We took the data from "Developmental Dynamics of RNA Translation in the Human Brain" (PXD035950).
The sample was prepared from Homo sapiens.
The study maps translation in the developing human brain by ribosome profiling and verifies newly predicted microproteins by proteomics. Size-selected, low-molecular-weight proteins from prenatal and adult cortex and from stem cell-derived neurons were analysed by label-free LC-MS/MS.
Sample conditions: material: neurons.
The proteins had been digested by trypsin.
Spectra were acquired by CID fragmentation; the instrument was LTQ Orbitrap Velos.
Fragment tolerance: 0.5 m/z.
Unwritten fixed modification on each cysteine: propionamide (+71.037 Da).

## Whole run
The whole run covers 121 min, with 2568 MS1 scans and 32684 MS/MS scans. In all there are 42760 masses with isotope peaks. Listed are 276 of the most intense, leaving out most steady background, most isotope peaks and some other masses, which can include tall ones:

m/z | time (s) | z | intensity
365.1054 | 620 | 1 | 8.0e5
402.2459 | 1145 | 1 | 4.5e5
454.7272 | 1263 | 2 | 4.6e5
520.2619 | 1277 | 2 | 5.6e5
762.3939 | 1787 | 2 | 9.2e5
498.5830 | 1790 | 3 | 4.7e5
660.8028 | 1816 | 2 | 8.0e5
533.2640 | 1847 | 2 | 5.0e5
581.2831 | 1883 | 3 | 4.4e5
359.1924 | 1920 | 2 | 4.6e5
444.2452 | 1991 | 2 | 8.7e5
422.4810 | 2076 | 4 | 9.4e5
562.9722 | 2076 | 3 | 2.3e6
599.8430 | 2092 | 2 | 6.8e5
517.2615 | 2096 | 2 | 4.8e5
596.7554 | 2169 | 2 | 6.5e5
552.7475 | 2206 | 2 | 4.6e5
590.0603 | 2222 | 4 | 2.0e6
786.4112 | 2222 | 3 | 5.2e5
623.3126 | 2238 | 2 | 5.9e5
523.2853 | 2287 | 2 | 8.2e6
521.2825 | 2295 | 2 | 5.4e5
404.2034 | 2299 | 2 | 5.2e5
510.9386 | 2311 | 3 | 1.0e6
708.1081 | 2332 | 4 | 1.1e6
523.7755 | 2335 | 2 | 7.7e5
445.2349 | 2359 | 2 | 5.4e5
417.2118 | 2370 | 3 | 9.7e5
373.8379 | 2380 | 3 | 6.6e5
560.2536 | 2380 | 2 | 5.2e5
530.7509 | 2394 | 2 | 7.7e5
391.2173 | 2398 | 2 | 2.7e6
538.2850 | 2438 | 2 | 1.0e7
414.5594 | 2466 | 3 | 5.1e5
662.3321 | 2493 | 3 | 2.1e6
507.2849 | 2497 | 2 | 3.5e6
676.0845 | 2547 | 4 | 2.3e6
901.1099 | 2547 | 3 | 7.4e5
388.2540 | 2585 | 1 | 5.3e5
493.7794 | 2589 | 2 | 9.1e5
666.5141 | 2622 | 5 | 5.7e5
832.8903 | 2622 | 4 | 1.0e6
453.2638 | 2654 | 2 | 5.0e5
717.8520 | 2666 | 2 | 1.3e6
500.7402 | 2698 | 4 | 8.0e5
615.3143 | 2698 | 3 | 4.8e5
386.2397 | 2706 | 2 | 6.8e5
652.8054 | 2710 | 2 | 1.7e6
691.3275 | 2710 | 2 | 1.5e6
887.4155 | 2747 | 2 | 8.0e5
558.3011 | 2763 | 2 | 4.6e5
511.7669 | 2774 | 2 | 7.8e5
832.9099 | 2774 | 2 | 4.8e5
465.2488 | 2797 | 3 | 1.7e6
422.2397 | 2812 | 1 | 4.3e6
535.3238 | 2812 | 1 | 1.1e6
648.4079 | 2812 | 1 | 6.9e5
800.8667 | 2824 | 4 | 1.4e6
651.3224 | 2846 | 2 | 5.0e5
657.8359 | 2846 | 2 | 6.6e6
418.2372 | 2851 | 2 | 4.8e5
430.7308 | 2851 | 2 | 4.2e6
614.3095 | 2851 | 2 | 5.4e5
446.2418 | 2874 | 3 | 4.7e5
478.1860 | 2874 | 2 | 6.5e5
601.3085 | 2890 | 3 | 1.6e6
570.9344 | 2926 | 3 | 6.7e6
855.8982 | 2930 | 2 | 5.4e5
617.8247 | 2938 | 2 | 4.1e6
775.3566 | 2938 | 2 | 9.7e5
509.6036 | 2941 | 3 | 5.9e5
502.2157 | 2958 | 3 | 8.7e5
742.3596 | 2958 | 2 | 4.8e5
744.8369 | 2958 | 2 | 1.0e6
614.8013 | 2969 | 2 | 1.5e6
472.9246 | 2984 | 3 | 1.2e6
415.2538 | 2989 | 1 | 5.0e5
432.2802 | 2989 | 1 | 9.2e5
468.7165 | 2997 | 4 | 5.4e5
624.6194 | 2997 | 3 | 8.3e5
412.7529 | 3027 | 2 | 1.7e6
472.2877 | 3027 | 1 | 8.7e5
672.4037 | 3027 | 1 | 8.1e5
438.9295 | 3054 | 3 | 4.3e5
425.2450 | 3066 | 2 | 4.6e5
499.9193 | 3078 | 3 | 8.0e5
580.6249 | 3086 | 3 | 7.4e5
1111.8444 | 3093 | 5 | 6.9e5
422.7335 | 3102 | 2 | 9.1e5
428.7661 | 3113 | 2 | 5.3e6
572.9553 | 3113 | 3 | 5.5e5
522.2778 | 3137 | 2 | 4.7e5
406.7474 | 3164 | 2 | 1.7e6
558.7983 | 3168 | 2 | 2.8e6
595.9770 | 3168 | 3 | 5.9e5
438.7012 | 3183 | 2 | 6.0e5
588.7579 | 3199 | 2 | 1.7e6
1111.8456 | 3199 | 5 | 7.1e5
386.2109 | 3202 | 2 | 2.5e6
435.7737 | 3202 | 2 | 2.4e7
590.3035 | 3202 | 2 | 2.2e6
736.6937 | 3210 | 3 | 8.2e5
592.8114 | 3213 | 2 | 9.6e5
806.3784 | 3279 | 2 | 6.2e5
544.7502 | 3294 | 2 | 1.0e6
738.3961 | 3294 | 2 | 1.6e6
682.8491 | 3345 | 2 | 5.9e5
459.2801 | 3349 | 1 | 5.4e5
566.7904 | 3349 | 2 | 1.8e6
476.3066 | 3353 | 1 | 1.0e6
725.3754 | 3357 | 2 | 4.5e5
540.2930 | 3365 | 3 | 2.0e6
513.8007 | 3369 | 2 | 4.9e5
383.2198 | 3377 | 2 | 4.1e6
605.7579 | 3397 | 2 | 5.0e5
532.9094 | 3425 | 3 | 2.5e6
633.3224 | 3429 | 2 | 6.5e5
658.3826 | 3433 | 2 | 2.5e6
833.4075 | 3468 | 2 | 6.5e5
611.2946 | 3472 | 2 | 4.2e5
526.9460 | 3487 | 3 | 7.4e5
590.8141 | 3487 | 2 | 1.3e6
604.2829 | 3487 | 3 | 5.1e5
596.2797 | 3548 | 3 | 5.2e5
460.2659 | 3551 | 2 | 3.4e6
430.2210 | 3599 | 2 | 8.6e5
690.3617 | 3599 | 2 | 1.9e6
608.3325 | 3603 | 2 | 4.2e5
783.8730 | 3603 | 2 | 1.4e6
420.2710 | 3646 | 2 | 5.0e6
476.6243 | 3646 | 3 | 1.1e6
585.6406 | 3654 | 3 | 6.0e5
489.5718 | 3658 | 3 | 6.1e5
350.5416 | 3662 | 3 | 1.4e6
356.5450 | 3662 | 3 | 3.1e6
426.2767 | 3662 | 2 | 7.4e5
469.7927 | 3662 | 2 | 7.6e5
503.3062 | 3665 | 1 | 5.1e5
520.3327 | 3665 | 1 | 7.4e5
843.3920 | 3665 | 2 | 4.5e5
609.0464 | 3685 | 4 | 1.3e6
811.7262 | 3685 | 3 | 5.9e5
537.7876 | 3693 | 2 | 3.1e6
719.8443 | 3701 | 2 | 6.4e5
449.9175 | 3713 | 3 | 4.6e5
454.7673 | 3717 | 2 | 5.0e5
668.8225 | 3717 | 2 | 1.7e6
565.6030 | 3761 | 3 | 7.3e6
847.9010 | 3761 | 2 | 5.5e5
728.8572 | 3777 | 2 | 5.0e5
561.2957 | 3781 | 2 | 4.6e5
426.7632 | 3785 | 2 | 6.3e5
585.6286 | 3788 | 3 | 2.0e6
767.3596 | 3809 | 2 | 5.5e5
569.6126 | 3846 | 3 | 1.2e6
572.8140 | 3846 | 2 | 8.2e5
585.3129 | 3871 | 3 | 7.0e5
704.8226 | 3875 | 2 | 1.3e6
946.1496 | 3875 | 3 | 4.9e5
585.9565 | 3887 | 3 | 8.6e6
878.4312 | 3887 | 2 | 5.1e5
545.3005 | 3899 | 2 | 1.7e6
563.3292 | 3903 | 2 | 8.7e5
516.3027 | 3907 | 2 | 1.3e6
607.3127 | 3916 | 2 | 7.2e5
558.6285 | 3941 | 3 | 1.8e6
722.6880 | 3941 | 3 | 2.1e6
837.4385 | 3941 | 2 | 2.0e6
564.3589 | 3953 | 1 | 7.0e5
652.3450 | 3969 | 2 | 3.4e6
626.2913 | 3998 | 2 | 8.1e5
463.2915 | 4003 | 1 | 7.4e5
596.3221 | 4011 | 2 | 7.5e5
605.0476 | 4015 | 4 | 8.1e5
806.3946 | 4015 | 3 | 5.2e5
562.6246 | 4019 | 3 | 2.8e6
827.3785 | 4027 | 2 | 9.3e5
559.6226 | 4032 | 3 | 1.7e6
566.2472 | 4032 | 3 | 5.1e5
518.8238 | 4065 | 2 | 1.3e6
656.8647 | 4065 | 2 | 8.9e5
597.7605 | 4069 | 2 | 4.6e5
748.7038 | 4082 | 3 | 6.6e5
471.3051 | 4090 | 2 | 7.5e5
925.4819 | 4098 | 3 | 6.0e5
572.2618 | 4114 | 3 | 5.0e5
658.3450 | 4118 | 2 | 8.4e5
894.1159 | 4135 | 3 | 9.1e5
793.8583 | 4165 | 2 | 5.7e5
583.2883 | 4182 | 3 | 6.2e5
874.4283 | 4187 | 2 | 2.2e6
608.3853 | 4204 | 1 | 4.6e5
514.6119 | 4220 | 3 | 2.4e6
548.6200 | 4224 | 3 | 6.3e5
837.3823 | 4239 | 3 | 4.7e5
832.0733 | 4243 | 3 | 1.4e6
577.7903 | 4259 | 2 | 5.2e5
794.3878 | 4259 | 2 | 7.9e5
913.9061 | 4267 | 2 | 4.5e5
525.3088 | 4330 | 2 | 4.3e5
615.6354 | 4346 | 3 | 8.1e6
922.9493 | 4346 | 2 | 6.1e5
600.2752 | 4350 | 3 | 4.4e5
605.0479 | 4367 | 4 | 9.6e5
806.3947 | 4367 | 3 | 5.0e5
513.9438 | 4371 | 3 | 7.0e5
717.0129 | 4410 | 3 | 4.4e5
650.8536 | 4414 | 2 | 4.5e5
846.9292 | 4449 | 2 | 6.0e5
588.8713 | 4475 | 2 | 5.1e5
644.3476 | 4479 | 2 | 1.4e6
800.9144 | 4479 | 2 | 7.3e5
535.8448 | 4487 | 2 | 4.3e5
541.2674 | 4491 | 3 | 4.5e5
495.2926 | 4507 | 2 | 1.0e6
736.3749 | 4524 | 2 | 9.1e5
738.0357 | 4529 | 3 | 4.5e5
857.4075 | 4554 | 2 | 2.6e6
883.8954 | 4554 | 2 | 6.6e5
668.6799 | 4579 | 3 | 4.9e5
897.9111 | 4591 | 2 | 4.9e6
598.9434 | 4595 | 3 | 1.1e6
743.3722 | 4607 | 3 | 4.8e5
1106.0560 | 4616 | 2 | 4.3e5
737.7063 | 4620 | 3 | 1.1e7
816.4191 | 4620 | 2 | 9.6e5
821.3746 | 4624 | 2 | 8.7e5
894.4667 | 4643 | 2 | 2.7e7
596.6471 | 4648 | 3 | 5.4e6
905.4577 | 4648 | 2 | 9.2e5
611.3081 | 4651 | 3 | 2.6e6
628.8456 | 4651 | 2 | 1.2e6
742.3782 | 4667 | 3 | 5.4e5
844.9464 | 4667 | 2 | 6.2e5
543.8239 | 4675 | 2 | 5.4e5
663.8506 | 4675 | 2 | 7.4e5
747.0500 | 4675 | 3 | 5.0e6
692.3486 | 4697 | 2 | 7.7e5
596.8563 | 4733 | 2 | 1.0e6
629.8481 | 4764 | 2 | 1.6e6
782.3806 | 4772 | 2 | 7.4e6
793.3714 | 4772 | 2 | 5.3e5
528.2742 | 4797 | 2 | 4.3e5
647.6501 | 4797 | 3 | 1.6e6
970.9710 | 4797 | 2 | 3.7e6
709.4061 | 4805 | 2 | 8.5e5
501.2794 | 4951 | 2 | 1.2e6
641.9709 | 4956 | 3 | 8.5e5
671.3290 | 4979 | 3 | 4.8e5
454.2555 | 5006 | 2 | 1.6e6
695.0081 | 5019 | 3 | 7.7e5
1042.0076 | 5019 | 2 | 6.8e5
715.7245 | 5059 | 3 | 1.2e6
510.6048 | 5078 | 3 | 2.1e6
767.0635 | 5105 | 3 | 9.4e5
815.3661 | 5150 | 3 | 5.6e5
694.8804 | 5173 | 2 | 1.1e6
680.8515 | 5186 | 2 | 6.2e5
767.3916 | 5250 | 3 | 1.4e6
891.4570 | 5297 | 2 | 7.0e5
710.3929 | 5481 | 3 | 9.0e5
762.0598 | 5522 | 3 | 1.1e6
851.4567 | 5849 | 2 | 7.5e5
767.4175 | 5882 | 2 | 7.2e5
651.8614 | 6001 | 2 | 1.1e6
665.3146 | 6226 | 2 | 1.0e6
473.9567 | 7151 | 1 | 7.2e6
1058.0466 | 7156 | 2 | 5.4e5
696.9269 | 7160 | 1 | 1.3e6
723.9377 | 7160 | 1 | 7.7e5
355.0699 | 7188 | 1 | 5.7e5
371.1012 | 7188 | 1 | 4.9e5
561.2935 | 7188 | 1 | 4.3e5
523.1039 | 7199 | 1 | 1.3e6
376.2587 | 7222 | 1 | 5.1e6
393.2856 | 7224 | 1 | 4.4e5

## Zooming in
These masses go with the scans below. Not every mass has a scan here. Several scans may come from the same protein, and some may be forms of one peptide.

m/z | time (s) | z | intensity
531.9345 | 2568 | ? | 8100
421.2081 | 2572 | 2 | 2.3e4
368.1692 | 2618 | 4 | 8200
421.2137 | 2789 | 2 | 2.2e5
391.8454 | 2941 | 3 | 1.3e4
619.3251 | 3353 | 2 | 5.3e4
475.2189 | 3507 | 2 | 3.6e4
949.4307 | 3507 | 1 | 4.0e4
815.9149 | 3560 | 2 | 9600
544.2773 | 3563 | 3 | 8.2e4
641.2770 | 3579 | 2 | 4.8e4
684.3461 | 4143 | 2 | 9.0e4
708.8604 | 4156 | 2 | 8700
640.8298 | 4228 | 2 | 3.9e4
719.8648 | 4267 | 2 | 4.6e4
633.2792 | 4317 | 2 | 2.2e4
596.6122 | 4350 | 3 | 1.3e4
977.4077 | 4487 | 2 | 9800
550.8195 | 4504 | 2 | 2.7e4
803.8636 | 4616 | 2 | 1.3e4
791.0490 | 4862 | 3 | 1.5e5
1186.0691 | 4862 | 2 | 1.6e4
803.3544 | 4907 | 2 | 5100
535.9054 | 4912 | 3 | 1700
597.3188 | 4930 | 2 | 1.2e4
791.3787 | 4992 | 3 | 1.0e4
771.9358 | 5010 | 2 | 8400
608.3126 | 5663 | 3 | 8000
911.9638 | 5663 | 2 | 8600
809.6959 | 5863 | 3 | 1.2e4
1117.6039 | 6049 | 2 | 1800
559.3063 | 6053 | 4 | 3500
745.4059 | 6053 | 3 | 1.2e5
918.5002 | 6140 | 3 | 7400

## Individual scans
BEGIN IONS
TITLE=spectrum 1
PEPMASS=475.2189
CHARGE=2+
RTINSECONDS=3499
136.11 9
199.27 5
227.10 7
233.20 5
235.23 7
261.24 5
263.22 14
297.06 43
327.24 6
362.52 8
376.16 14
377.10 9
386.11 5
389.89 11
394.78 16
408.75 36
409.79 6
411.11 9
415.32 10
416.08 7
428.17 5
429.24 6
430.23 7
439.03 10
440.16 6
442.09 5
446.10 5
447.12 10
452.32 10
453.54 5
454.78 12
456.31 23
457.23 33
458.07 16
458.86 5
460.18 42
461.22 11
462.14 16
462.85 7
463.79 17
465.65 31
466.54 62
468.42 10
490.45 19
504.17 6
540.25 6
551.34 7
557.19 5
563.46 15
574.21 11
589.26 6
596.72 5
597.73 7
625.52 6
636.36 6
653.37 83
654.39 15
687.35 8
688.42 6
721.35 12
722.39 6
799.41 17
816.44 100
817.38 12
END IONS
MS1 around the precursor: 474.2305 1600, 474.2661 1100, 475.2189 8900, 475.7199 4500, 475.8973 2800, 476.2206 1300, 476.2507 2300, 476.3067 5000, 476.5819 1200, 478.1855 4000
Peptide call: VYINYYD
ID confidence: 98%
What each peak is:
imm. Y 136.11
a2 235.23
b2 263.22
y2 297.06
b3 376.16
y3-H2O 442.09
y3 460.18
y3 M+1 461.22
p-H2O++ 466.54
y4-NH3 557.19
y4 574.21
b5-NH3 636.36
b5 653.37
b5 M+1 654.39
y5 687.35
b6-NH3 799.41
b6 816.44
b6 M+1 817.38

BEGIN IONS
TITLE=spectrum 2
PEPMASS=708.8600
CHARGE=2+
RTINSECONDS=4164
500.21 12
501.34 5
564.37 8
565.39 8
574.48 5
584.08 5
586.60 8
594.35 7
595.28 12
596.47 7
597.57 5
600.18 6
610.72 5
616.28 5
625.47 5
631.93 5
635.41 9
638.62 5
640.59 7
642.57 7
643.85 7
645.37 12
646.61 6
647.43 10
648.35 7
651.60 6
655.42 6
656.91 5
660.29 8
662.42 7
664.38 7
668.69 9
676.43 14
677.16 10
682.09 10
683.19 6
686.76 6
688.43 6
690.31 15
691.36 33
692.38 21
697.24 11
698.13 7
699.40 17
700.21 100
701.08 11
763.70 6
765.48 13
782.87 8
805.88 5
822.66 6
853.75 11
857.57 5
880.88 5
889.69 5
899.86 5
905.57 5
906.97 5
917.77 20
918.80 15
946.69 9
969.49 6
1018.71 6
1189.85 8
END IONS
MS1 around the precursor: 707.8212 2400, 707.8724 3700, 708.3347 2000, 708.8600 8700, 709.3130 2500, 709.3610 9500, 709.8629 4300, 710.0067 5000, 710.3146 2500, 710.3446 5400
Peptide call: AQQATPGGAAPTIFS
ID confidence: 40%
Alternatives: something unlisted (confidence 60%)
What each peak is:
b5 500.21
b5 M+1 501.34
y5 564.37
y6 635.41
y7-H2O 688.43
p-H2O++ 700.21
y8 763.70
b9-NH3 765.48
b10 853.75
y10 917.77
y10 M+1 918.80
y11 1018.71

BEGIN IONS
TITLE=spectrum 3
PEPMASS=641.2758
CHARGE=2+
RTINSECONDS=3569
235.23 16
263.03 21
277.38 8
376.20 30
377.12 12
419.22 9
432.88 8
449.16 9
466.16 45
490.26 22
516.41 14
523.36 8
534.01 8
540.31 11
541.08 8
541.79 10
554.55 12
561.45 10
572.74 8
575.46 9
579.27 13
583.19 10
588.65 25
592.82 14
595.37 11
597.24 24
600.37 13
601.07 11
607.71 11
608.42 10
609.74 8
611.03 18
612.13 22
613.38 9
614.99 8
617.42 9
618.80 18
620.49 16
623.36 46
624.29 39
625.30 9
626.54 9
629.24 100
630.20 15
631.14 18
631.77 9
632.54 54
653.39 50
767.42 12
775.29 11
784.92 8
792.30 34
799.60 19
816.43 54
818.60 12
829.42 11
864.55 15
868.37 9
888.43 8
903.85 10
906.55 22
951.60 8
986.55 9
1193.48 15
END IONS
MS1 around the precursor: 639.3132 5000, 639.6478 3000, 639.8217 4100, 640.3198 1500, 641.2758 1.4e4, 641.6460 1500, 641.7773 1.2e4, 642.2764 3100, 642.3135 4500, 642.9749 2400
Relative to scan 1, this peptide measures about 332.11 Da heavier. Shared peaks include scan 1's b2, b3, b5 and b6. Shifted by that mass: that scan's y2 to 629.24 (y5 here), y3 to 792.30 (y6 here).
Peptide call: VYINYYDM[Oxidation]NA
ID confidence: 99%
What each peak is:
a2 235.23
b2 263.03
b3 376.20
y4-NH3 449.16
y4 466.16
b4 490.26
y5 629.24
y5 M+1 630.20
p-H2O++ 632.54
b5 653.39
y6-NH3 775.29
y6 792.30
b6 816.43
y7-H2O 888.43

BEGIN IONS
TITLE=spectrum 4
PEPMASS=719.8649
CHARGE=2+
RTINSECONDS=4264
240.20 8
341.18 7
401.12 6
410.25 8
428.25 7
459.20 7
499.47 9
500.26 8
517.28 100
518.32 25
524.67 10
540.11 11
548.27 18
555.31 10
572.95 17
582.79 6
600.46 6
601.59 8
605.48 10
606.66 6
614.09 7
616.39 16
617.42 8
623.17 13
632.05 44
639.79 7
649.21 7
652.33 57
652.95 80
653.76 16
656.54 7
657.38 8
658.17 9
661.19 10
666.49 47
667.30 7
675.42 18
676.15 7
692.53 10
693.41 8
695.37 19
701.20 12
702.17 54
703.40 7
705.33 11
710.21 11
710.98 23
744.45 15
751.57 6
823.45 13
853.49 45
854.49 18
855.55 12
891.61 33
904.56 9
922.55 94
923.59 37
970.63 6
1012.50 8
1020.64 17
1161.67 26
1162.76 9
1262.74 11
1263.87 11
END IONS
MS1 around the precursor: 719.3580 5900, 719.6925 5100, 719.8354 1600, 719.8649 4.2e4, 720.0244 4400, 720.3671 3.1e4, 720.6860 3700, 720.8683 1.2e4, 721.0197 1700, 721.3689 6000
Peptide call: FAAEEFKVPAATSA
ID confidence: 99%
What each peak is:
b4-H2O 401.12
y6 517.28
y6 M+1 518.32
b5 548.27
y7 616.39
y7 M+1 617.42
b12++ 632.05
b13++ 675.42
b6 695.37
p-H2O++ 710.98
y8 744.45
b7 823.45
y9 891.61
b8-H2O 904.56
b8 922.55
b8 M+1 923.59
y10 1020.64
b11 1161.67
b11 M+1 1162.76
b12 1262.74
b12 M+1 1263.87

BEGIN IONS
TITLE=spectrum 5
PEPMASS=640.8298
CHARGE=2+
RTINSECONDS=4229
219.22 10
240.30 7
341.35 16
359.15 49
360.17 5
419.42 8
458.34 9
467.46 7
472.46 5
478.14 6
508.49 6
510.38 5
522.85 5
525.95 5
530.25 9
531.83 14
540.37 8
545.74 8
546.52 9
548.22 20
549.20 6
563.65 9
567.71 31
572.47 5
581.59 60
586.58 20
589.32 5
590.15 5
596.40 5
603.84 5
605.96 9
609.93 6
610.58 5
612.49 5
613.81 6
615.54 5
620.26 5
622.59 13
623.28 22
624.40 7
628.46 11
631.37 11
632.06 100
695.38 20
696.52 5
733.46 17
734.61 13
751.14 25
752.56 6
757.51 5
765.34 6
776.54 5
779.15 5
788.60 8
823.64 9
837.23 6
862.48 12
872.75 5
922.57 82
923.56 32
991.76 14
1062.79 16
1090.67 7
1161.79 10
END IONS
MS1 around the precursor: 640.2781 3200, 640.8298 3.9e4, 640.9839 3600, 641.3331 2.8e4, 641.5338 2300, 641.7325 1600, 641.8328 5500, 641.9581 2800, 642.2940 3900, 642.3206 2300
Compared with scan 4, this peptide measures about 158.07 Da lighter. Recurring here: that scan's b5, b6, b7, b8 and b11. Moved by the same mass: scan 4's y6 to 359.15 (y4 here), y7 to 458.34 (y5 here), y8 to 586.58 (y6 here), y9 to 733.46 (y7 here), y10 to 862.48 (y8 here).
Peptide call: FAAEEFKVPAAT
ID confidence: 99%
What each peak is:
b2 219.22
y4-H2O 341.35
y4 359.15
y4 M+1 360.17
b4 419.42
y5 458.34
b5-H2O 530.25
y10++ 531.83
b5 548.22
b5 M+1 549.20
y11++ 567.71
b11++ 581.59
y6 586.58
p-H2O++ 632.06
b6 695.38
b6 M+1 696.52
y7 733.46
b7 823.64
y8 862.48
b8 922.57
b8 M+1 923.56
y9 991.76
y10 1062.79
b10 1090.67
b11 1161.79

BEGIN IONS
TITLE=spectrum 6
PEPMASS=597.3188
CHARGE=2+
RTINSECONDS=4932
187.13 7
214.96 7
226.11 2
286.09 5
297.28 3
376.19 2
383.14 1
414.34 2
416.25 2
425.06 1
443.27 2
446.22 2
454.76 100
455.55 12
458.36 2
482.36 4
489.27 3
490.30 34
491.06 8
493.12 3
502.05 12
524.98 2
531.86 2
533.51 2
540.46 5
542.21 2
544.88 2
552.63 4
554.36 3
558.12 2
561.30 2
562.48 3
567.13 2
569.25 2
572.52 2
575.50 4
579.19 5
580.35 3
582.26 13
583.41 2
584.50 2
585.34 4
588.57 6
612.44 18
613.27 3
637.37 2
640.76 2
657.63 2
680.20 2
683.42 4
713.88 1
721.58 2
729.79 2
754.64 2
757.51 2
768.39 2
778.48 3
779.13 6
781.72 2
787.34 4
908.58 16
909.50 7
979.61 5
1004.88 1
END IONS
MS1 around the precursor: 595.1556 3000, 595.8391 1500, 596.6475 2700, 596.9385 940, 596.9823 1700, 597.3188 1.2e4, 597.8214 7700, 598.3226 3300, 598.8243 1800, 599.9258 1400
Peptide call: DVAPQAPVHFL
ID confidence: 99%
What each peak is:
a2 187.13
b2 214.96
b3 286.09
y3 416.25
y8++ 454.76
y9++ 490.30
a6 554.36
b6 582.26
b6 M+1 583.41
y5 612.44
y5 M+1 613.27
y6 683.42
b8 778.48
y8 908.58
y8 M+1 909.50
y9 979.61

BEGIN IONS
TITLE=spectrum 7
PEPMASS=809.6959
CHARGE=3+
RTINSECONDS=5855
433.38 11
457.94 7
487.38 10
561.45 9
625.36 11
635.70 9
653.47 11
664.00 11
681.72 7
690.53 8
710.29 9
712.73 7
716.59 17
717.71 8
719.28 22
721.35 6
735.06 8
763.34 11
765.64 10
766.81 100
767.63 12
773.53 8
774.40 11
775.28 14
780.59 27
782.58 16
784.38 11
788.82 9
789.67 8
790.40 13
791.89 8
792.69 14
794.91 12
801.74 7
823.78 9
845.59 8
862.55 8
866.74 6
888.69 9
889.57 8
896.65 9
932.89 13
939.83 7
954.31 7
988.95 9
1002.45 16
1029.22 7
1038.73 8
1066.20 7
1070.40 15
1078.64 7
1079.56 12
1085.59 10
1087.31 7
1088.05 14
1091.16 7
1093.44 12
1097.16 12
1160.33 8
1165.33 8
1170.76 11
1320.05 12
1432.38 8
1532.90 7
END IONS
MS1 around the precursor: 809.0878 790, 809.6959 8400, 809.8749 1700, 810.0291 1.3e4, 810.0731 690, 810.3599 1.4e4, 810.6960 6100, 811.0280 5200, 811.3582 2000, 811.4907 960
Peptide call: VYINYYDMNAANVGWNNSTFA
ID confidence: 60%
Alternatives: something unlisted (confidence 40%)
What each peak is:
a5 625.36
b5 or y6 653.47
b13++ 766.81
b14++ 794.91
b12 1432.38

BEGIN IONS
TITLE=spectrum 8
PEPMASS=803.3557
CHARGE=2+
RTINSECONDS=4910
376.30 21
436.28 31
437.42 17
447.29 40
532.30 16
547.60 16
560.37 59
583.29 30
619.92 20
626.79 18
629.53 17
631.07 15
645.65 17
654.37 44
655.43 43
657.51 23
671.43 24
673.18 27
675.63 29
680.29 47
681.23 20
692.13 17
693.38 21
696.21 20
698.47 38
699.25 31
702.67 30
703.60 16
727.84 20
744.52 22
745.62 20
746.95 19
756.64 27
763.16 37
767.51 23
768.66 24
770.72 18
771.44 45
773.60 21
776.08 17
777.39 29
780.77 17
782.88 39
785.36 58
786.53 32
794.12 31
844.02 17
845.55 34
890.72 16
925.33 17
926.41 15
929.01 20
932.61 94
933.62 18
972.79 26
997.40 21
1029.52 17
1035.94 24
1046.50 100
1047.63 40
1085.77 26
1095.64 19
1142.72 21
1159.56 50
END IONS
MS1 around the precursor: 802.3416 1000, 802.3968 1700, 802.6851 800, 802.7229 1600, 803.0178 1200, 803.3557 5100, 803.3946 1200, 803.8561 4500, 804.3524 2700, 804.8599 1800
Peptide call: IADFLNSFDM[Oxidation]SCR
ID confidence: 99%
What each peak is:
y3 436.28
b4 447.29
a5 532.30
b5 560.37
y4 583.29
y5 698.47
b7-NH3 744.52
y12++ 746.95
p-H2O++ 794.12
y6 845.55
y7 932.61
y7 M+1 933.62
y8 1046.50
y8 M+1 1047.63
y9 1159.56

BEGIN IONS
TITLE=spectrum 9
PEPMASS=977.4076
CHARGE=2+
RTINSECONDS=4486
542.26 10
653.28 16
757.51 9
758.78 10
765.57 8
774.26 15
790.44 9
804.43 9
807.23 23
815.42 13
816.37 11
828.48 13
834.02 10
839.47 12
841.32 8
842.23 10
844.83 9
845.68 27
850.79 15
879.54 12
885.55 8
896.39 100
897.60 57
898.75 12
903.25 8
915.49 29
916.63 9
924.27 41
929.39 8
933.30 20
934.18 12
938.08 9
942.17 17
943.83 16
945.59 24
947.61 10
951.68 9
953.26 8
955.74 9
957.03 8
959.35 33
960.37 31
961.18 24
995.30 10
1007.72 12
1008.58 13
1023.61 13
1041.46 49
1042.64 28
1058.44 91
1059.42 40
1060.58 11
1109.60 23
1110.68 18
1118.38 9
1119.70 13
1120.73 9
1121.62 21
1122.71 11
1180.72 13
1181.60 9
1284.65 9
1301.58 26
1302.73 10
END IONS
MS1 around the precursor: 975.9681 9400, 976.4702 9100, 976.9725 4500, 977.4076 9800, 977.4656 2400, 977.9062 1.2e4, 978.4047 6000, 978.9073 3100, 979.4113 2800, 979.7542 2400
Peptide call: YYDM[Oxidation]NAANVGWNNSTFA
ID confidence: 90%
What each peak is:
y6 653.28
b6 774.26
y7 839.47
y8 896.39
b8 959.35
b9 1058.44
b9 M+1 1059.42
y10 1109.60
y10 M+1 1110.68
b11 1301.58
b11 M+1 1302.73

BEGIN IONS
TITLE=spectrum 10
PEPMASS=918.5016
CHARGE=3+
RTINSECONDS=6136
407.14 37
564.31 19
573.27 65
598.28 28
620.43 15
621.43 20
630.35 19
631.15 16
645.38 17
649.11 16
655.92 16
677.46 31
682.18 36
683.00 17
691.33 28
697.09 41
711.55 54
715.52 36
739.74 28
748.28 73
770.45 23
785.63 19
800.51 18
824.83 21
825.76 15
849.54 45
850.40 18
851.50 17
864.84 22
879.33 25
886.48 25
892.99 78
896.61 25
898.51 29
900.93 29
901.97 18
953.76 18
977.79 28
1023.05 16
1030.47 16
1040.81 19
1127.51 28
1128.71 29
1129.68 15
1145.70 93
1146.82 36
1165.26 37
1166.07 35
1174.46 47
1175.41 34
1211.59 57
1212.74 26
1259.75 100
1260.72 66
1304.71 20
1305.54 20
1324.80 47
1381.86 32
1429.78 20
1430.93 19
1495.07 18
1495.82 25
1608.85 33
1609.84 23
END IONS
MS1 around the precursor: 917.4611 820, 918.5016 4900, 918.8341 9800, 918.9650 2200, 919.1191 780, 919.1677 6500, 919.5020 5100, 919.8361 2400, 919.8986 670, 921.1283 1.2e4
Peptide call: VPAATSAIITNDGIGINPAQTAGNVFLK
ID confidence: 99%
What each peak is:
y3 407.14
b7 598.28
y5 620.43
y12++ 630.35
y6 677.46
b15++ 691.33
b8 711.55
y14++ 715.52
b16++ or y7 748.28
y16++ 800.51
y8 849.54
y8 M+1 850.40
y9 977.79
y11-NH3 1128.71
y11-NH3 M+1 1129.68
y11 1145.70
y11 M+1 1146.82
b25-H2O++ 1165.26
b25++ 1174.46
b13 1211.59
b13 M+1 1212.74
y12 1259.75
y12 M+1 1260.72
b14 1324.80
b15 1381.86
y14 1429.78
y14 M+1 1430.93
b16 1495.07
b17 1608.85
b17 M+1 1609.84

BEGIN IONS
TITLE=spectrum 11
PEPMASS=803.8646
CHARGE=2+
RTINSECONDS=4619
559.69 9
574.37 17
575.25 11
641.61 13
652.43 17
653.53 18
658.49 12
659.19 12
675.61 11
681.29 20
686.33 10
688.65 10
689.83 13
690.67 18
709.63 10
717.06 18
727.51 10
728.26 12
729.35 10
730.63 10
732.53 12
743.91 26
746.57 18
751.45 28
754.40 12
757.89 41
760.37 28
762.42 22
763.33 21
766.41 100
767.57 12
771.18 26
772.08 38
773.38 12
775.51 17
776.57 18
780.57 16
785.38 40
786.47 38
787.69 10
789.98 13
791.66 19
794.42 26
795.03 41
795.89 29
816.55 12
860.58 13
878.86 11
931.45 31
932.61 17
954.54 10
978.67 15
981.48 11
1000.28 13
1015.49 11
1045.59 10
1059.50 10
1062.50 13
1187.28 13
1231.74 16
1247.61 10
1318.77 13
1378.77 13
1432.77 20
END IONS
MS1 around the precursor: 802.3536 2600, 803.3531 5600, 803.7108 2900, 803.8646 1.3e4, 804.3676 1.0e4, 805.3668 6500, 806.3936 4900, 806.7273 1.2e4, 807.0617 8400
Compared with scan 1, the neutral mass is about 657.29 Da heavier. The peaks in common include that scan's b5 and b6. Moved by the same mass: scan 1's y2 to 954.54 (y9 here), y4 to 1231.74 (y11 here).
Peptide call: VYINYYDMNAANVG
ID confidence: 99%
What each peak is:
b5 653.53
y8 791.66
p-H2O++ 795.03
b6 816.55
b7 931.45
b7 M+1 932.61
y9 954.54
b8-NH3 1045.59
b8 1062.50
y11 1231.74
b10 1247.61
b11 1318.77
b12 1432.77

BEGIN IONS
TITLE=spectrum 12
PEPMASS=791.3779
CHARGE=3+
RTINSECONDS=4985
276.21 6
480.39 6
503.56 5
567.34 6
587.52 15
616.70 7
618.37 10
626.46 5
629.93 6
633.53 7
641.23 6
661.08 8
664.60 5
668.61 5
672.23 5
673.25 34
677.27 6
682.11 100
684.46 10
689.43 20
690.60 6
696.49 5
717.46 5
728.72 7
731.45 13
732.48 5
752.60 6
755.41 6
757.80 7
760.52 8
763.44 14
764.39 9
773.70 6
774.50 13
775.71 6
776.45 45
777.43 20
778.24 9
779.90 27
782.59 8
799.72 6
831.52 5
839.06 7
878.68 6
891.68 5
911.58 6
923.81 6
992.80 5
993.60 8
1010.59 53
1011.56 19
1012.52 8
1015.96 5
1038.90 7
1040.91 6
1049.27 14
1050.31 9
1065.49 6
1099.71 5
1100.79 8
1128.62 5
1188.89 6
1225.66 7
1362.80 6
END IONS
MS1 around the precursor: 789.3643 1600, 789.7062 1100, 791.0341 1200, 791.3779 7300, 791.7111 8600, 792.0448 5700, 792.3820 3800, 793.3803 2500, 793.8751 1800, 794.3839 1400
Peptide call: YAFGQETNVPLNN[Deamidated]FSADQVTR
ID confidence: 50%
Alternatives: YAFGQETNVPLN[Deamidated]NFSADQVTR (confidence 45%)
Localization is not certain.
What each peak is (first sequence):
y2 276.21
b5 567.34
y5 618.37
y11++ 633.53
y12-H2O++ or y12-NH3++ 673.25
y12++ 682.11
y6 689.43
y6 M+1 690.60
b6 696.49
y13++ 731.45
y7 776.45
y7 M+1 777.43
y15++ 839.06
b8 911.58
b9-NH3 993.60
b9 1010.59
b9 M+1 1011.56
b19++ 1049.27
b20++ 1099.71
y12 1362.80

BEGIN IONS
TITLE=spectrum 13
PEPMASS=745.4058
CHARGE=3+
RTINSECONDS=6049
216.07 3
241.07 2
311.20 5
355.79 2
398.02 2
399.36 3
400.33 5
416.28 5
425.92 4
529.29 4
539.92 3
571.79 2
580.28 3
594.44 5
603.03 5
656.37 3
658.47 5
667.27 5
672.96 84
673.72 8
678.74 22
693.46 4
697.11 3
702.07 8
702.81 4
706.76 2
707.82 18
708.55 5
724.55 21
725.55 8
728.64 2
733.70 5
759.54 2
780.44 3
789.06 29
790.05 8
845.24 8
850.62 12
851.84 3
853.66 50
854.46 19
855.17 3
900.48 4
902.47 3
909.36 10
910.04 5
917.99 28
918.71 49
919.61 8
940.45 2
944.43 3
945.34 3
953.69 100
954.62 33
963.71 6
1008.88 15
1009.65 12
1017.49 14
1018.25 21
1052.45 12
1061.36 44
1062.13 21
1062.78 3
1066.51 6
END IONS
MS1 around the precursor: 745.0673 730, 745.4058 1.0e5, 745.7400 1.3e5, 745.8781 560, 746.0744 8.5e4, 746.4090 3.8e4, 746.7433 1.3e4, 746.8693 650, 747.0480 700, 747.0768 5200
Peptide call: ISQAEEEDQQLLGHLLLVAK
ID confidence: 99%
What each peak is:
b3-H2O 311.20
b4 400.33
b5 529.29
y11++ 603.03
y6 656.37
y18+++ 678.74
y19+++ 707.82
y13++ 724.55
y14++ 789.06
y8 850.62
y15++ 853.66
b8 902.47
y16-H2O++ or y16-NH3++ 909.36
y16++ 917.99
y17++ 953.69
y9 963.71
b18++ or y18-H2O++ 1008.88
y18++ 1017.49
y19-H2O++ or y19-NH3++ 1052.45
y19++ 1061.36

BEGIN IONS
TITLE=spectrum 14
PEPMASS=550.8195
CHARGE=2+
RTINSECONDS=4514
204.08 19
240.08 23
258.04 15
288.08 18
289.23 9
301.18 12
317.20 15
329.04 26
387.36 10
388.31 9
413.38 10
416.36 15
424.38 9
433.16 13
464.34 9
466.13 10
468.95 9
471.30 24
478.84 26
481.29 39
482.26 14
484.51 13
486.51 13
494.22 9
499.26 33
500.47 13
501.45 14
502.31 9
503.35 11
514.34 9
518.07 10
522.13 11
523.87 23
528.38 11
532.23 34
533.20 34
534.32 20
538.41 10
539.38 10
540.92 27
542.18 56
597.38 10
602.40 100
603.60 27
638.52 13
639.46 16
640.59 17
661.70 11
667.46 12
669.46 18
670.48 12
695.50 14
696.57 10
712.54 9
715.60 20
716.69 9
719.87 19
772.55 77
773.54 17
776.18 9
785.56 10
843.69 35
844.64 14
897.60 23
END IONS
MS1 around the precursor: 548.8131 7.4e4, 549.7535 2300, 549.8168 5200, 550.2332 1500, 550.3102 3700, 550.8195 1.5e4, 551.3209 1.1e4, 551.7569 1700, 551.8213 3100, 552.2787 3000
Peptide call: GSLAGIGEVLGK
ID confidence: 99%
What each peak is:
y2 204.08
b3-H2O 240.08
b3 258.04
a4 301.18
y3 317.20
y4 416.36
b6-H2O 481.29
b6-H2O M+1 482.26
b6 499.26
y5-NH3 or a7 528.38
b7-H2O 538.41
p-H2O++ 542.18
y6 602.40
b8-H2O 667.46
y7 715.60
y7 M+1 716.69
y8 772.55
y8 M+1 773.54
y9 843.69
y9 M+1 844.64
b10 897.60

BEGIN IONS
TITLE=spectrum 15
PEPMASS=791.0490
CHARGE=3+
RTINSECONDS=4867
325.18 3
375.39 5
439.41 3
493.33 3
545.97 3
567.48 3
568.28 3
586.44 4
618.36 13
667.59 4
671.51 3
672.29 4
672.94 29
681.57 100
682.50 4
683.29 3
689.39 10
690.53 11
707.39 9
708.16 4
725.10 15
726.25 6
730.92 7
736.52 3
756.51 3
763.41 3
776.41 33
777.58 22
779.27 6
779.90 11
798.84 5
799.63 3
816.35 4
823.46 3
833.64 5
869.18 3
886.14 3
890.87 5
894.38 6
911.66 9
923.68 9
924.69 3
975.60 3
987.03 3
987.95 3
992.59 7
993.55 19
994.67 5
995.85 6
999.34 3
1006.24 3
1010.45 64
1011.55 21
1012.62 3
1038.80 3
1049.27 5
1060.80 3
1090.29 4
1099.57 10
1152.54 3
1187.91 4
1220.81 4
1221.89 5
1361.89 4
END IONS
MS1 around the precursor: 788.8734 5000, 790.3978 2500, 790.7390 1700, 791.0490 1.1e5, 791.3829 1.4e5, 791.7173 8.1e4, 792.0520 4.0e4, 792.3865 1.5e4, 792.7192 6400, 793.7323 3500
Peptide call: YAFGQETNVPLNNFSADQVTR
ID confidence: 99%
What each peak is:
y3 375.39
y5 618.36
y12++ 681.57
y6 689.39
b13++ 725.10
y13++ 730.92
y7 776.41
y7 M+1 777.58
y8 923.68
y8 M+1 924.69
b9-NH3 993.55
b9-NH3 M+1 994.67
b9 1010.45
b9 M+1 1011.55

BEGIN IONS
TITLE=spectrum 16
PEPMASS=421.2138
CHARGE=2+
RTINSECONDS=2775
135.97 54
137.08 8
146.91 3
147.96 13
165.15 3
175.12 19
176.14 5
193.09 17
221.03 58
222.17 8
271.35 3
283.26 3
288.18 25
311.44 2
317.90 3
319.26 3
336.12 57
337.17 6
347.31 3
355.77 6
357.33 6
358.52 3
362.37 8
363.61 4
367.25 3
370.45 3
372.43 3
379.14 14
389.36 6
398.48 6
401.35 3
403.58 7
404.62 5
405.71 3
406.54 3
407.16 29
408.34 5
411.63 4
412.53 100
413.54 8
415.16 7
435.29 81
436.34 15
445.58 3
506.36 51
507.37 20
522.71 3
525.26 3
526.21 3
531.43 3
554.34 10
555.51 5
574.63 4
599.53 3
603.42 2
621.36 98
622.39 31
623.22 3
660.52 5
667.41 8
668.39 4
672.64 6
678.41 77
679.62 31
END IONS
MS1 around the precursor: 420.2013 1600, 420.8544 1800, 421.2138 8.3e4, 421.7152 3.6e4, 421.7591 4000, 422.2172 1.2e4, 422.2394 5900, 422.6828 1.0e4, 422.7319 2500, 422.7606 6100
Peptide call: YGDAFIR
ID confidence: 99%
What each peak is:
y1 175.12
a2 193.09
b2 221.03
y2 288.18
b3 336.12
a4 379.14
b4 407.16
b4 M+1 408.34
p-H2O++ 412.53
y3 435.29
y3 M+1 436.34
y4 506.36
y4 M+1 507.37
b5 554.34
b5 M+1 555.51
y5-H2O 603.42
y5 621.36
y5 M+1 622.39
b6 667.41
b6 M+1 668.39
y6 678.41

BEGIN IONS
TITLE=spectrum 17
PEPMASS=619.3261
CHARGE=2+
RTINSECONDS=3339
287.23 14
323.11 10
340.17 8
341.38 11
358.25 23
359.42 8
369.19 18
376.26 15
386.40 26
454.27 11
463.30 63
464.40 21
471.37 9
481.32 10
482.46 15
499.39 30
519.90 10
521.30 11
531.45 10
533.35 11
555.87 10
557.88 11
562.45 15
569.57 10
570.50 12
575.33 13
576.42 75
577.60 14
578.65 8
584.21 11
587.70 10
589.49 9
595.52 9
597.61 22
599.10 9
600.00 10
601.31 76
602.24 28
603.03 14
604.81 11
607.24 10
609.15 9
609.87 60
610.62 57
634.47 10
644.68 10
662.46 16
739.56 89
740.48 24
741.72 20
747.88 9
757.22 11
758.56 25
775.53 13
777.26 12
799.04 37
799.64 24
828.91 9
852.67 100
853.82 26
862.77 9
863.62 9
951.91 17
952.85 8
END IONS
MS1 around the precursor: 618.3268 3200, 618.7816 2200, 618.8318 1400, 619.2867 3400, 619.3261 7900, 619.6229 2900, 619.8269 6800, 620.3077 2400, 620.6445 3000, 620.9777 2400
Peptide call: GN[Deamidated]NVLYISTQK
ID confidence: 90%
Alternatives: GNN[Deamidated]VLYISTQK (confidence 10%)
Localization is not certain.
What each peak is (first sequence):
b3 287.23
b4-NH3 369.19
y3 376.26
b4 386.40
y4 463.30
y4 M+1 464.40
b5 499.39
y5 576.42
y5 M+1 577.60
p-H2O++ 609.87
b6 662.46
y6 739.56
y6 M+1 740.48
b7 775.53
y7 852.67
y7 M+1 853.82

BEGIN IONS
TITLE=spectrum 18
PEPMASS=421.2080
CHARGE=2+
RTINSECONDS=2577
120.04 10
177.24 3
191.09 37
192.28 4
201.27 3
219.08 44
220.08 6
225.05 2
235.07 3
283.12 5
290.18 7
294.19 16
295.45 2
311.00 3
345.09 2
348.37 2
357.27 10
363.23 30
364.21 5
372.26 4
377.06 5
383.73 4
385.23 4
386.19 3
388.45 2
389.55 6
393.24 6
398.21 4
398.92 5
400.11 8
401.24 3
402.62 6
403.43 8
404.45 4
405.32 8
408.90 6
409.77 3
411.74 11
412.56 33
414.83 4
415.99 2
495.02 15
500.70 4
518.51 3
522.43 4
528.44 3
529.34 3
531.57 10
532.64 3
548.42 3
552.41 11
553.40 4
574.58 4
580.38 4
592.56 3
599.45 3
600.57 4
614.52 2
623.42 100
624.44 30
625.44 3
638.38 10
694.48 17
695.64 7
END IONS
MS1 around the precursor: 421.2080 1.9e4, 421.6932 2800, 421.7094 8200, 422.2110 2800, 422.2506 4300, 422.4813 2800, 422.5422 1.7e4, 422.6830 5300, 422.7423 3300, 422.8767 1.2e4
Relative to scan 5, this peptide measures about 439.24 Da lighter. Shared peaks include that scan's b2 and b5. Shifted by that mass: that scan's y7 to 294.19 (y2 here), y9 to 552.41 (y4 here), y10 to 623.42 (y5 here).
Peptide call: FAAEEFK
ID confidence: 98%
What each peak is:
a2 191.09
b2-H2O 201.27
b2 219.08
b3 290.18
y2 294.19
y3-H2O 405.32
p-H2O++ 412.56
b5 548.42
y4 552.41
y4 M+1 553.40
y5 623.42
y5 M+1 624.44
y6 694.48
y6 M+1 695.64

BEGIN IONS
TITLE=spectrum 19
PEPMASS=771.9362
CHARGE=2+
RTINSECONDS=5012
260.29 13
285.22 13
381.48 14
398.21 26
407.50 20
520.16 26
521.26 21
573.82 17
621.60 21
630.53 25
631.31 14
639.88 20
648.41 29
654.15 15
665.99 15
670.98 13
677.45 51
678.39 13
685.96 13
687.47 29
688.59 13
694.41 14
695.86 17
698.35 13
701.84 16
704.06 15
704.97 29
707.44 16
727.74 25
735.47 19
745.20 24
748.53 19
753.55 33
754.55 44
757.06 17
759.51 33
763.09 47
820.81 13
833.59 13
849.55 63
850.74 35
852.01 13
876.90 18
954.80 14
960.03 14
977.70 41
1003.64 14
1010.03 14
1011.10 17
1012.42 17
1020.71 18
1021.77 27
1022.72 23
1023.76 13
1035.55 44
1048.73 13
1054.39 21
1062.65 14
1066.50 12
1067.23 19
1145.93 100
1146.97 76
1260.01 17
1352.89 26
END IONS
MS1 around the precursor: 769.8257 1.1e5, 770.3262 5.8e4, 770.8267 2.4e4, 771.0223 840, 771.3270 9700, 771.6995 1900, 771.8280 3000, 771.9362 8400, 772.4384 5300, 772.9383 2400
Compared with scan 10, the neutral mass is about 1210.63 Da lighter. Recurring here: that scan's y3, y6, y8, y9, y11 and y12++. Shifted by that mass: that scan's b17 to 398.21 (b4 here).
Peptide call: IGINPAQTAGNVFLK
ID confidence: 99%
What each peak is:
y2 260.29
b4 398.21
y3 407.50
y12++ 630.53
y6 677.45
y6 M+1 678.39
b7 694.41
y7 748.53
p-H2O++ 763.09
y8 849.55
y8 M+1 850.74
y9 977.70
y10 1048.73
y11 1145.93
y11 M+1 1146.97

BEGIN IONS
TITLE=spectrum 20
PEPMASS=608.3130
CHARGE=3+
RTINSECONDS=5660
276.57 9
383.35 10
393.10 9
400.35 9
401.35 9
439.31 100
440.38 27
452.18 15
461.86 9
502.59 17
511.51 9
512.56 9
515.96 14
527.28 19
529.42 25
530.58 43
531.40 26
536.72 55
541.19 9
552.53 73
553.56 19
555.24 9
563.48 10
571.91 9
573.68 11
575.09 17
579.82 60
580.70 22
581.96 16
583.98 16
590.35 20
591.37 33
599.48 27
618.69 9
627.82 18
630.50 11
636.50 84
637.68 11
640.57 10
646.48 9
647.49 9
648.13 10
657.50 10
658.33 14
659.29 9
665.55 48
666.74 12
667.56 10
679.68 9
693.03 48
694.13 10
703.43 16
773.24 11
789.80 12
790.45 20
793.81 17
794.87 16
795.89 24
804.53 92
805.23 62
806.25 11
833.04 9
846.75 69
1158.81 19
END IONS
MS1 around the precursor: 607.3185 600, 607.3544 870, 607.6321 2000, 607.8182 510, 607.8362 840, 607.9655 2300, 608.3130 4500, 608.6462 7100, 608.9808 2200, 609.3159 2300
Compared with scan 13, this peptide measures about 411.28 Da lighter. Shared peaks include scan 13's b4 and b5. Shifted by that mass, divided by the ion's charge: scan 13's y8 to 439.31 (y4 here), y9 to 552.53 (y5 here), y15++ to 648.13 (y11++ here).
Peptide call: ISQAEEEDQQLLGHLL
ID confidence: 99%
What each peak is:
b4-NH3 383.35
b4 400.35
y4 439.31
y4 M+1 440.38
b8++ 452.18
b9++ 515.96
b5 529.42
y5 552.53
y5 M+1 553.56
b10++ 579.82
b11++ 636.50
y11++ 648.13
b6 658.33
y6 665.55
y6 M+1 666.74
b12++ 693.03
y7 793.81
b15++ 846.75
b10 1158.81

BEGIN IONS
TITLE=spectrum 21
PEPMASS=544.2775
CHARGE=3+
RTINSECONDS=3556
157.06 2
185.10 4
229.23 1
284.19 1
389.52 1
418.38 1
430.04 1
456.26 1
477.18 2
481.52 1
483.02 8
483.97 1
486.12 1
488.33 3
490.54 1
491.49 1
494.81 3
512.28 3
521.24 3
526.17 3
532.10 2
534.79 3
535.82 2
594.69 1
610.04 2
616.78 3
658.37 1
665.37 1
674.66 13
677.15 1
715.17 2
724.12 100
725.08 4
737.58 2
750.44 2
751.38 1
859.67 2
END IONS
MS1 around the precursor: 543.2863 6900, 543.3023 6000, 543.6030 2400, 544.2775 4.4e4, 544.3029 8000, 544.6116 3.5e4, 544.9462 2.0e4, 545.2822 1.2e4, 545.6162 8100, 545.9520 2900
Peptide call: AIVEDDEKDGDKIAI
ID confidence: 99%
What each peak is:
a2 157.06
y13+++ 483.02
y9++ 494.81
y11++ 610.04
y12++ 674.66
y13++ 724.12
b14++ 750.44
y8 859.67

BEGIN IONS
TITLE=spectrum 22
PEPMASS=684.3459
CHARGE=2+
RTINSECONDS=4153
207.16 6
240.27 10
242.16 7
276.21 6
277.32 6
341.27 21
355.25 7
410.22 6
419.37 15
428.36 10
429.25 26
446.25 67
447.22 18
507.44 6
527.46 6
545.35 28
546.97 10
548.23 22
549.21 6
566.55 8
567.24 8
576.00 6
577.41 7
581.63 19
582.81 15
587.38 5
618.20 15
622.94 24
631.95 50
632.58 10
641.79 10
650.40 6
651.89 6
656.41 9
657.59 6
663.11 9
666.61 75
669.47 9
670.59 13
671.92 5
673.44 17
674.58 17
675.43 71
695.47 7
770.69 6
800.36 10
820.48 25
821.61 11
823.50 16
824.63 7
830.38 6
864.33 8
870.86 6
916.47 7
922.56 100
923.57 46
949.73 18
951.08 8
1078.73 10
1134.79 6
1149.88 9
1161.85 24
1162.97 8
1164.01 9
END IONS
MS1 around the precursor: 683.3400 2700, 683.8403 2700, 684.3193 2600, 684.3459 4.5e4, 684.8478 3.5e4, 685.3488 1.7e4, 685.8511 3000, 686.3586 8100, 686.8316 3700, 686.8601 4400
Relative to scan 4, the neutral mass is about 71.04 Da lighter. The peaks in common include scan 4's b5, b6, b7, b8 and b12++. Shifted by that mass: scan 4's y6 to 446.25 (y5 here), y7 to 545.35 (y6 here), y8 to 673.44 (y7 here), y9 to 820.48 (y8 here).
Peptide call: FAAEEFKVPAATS
ID confidence: 99%
What each peak is:
y2 207.16
b4 419.37
y5-H2O 428.36
y5-NH3 429.25
y5 446.25
y5 M+1 447.22
y6-H2O 527.46
y6 545.35
b5 548.23
b5 M+1 549.21
y11-H2O++ 566.55
b12++ 631.95
y7-NH3 656.41
y7 673.44
p-H2O++ 675.43
b6 695.47
y8 820.48
y8 M+1 821.61
b7 823.50
b7 M+1 824.63
b8 922.56
b8 M+1 923.57
y10 1078.73

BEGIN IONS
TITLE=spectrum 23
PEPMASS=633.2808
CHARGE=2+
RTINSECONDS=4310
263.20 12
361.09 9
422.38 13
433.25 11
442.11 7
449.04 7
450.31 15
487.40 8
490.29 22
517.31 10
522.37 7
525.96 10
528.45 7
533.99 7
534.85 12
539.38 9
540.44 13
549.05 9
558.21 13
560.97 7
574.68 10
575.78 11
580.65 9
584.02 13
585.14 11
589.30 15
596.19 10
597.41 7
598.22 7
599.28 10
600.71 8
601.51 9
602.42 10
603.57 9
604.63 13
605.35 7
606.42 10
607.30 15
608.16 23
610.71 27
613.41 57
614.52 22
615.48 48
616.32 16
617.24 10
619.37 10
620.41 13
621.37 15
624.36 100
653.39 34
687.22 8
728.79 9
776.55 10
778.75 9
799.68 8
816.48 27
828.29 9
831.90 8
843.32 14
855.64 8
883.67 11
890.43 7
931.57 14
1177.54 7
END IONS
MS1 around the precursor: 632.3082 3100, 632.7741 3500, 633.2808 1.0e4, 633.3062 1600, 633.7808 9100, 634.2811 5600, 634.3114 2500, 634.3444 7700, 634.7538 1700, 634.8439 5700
Compared with scan 3, the neutral mass is about 15.99 Da lighter. Shared peaks include scan 3's b2, b4, b5 and b6. Shifted by that mass: scan 3's y4 to 450.31, y5 to 613.41, y6 to 776.55.
Peptide call: VYINYYDMNA
ID confidence: 99%
What each peak is:
b2 263.20
y4-NH3 433.25
y4 450.31
b4 490.29
y5-NH3 596.19
y5 613.41
y5 M+1 614.52
p-H2O++ 624.36
b5 653.39
y6 776.55
b6 816.48
y7 890.43
b7 931.57

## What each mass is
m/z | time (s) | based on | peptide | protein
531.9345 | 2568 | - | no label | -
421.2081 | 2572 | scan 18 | FAAEEFK | UFM1
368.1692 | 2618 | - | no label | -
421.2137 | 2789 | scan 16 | YGDAFIR | LSM6
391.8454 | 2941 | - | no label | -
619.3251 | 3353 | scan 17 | GN[Deamidated]NVLYISTQK (site uncertain) | LSM6
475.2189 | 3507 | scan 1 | VYINYYD | MIF
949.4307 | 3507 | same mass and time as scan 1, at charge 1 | VYINYYD | MIF
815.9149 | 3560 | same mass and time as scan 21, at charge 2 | AIVEDDEKDGDKIAI | PPP1R17
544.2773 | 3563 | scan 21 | AIVEDDEKDGDKIAI | PPP1R17
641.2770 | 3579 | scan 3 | VYINYYDM[Oxidation]NA | MIF
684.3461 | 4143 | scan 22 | FAAEEFKVPAATS | UFM1
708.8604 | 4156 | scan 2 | AQQATPGGAAPTIFS (only a guess) | HINT2, if the peptide is right
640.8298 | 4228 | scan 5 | FAAEEFKVPAAT | UFM1
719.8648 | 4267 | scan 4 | FAAEEFKVPAATSA | UFM1
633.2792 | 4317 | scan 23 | VYINYYDMNA | MIF
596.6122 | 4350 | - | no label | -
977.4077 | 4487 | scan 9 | YYDM[Oxidation]NAANVGWNNSTFA | MIF
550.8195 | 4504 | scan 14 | GSLAGIGEVLGK | BANF1
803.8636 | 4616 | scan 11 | VYINYYDMNAANVG | MIF
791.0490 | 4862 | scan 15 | YAFGQETNVPLNNFSADQVTR | NDUFA2
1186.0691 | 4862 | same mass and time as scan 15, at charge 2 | YAFGQETNVPLNNFSADQVTR | NDUFA2
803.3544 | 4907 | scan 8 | IADFLNSFDM[Oxidation]SCR | BRK1
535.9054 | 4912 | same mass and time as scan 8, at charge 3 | IADFLNSFDM[Oxidation]SCR | BRK1
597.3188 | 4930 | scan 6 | DVAPQAPVHFL | HINT2
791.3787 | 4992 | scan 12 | YAFGQETNVPLNN[Deamidated]FSADQVTR (site uncertain) | NDUFA2
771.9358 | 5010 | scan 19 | IGINPAQTAGNVFLK | UFM1
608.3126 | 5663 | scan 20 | ISQAEEEDQQLLGHLL | HINT2
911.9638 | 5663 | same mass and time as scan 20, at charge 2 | ISQAEEEDQQLLGHLL | HINT2
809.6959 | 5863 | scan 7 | VYINYYDMNAANVGWNNSTFA (uncertain) | MIF, if the peptide is right
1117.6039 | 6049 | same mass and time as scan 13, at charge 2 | ISQAEEEDQQLLGHLLLVAK | HINT2
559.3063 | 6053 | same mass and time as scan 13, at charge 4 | ISQAEEEDQQLLGHLLLVAK | HINT2
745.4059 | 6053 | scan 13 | ISQAEEEDQQLLGHLLLVAK | HINT2
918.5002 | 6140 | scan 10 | VPAATSAIITNDGIGINPAQTAGNVFLK | UFM1

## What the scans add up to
- Scans 1, 3, 9, 11 and 23: 4 peptides of Macrophage migration inhibitory factor (MIF, P14174). These scans cover residues 95-115 of its 115 residues. Scan 7 may belong here too.
- Scans 4, 5, 10, 18, 19 and 22: 6 peptides of Ubiquitin-fold modifier 1 (UFM1, P61960). These scans cover residues 35-69 of its 85 residues.
- Scans 6, 13 and 20: 3 peptides of Adenosine 5'-monophosphoramidase HINT2 (HINT2, Q9BX68). These scans cover residues 80-90 and 100-119 of its 163 residues. Scan 2 may belong here too.
- Scans 16 and 17: 2 peptides of U6 snRNA-associated Sm-like protein LSm6 (LSM6, P62312). These scans cover residues 60-77 of its 80 residues.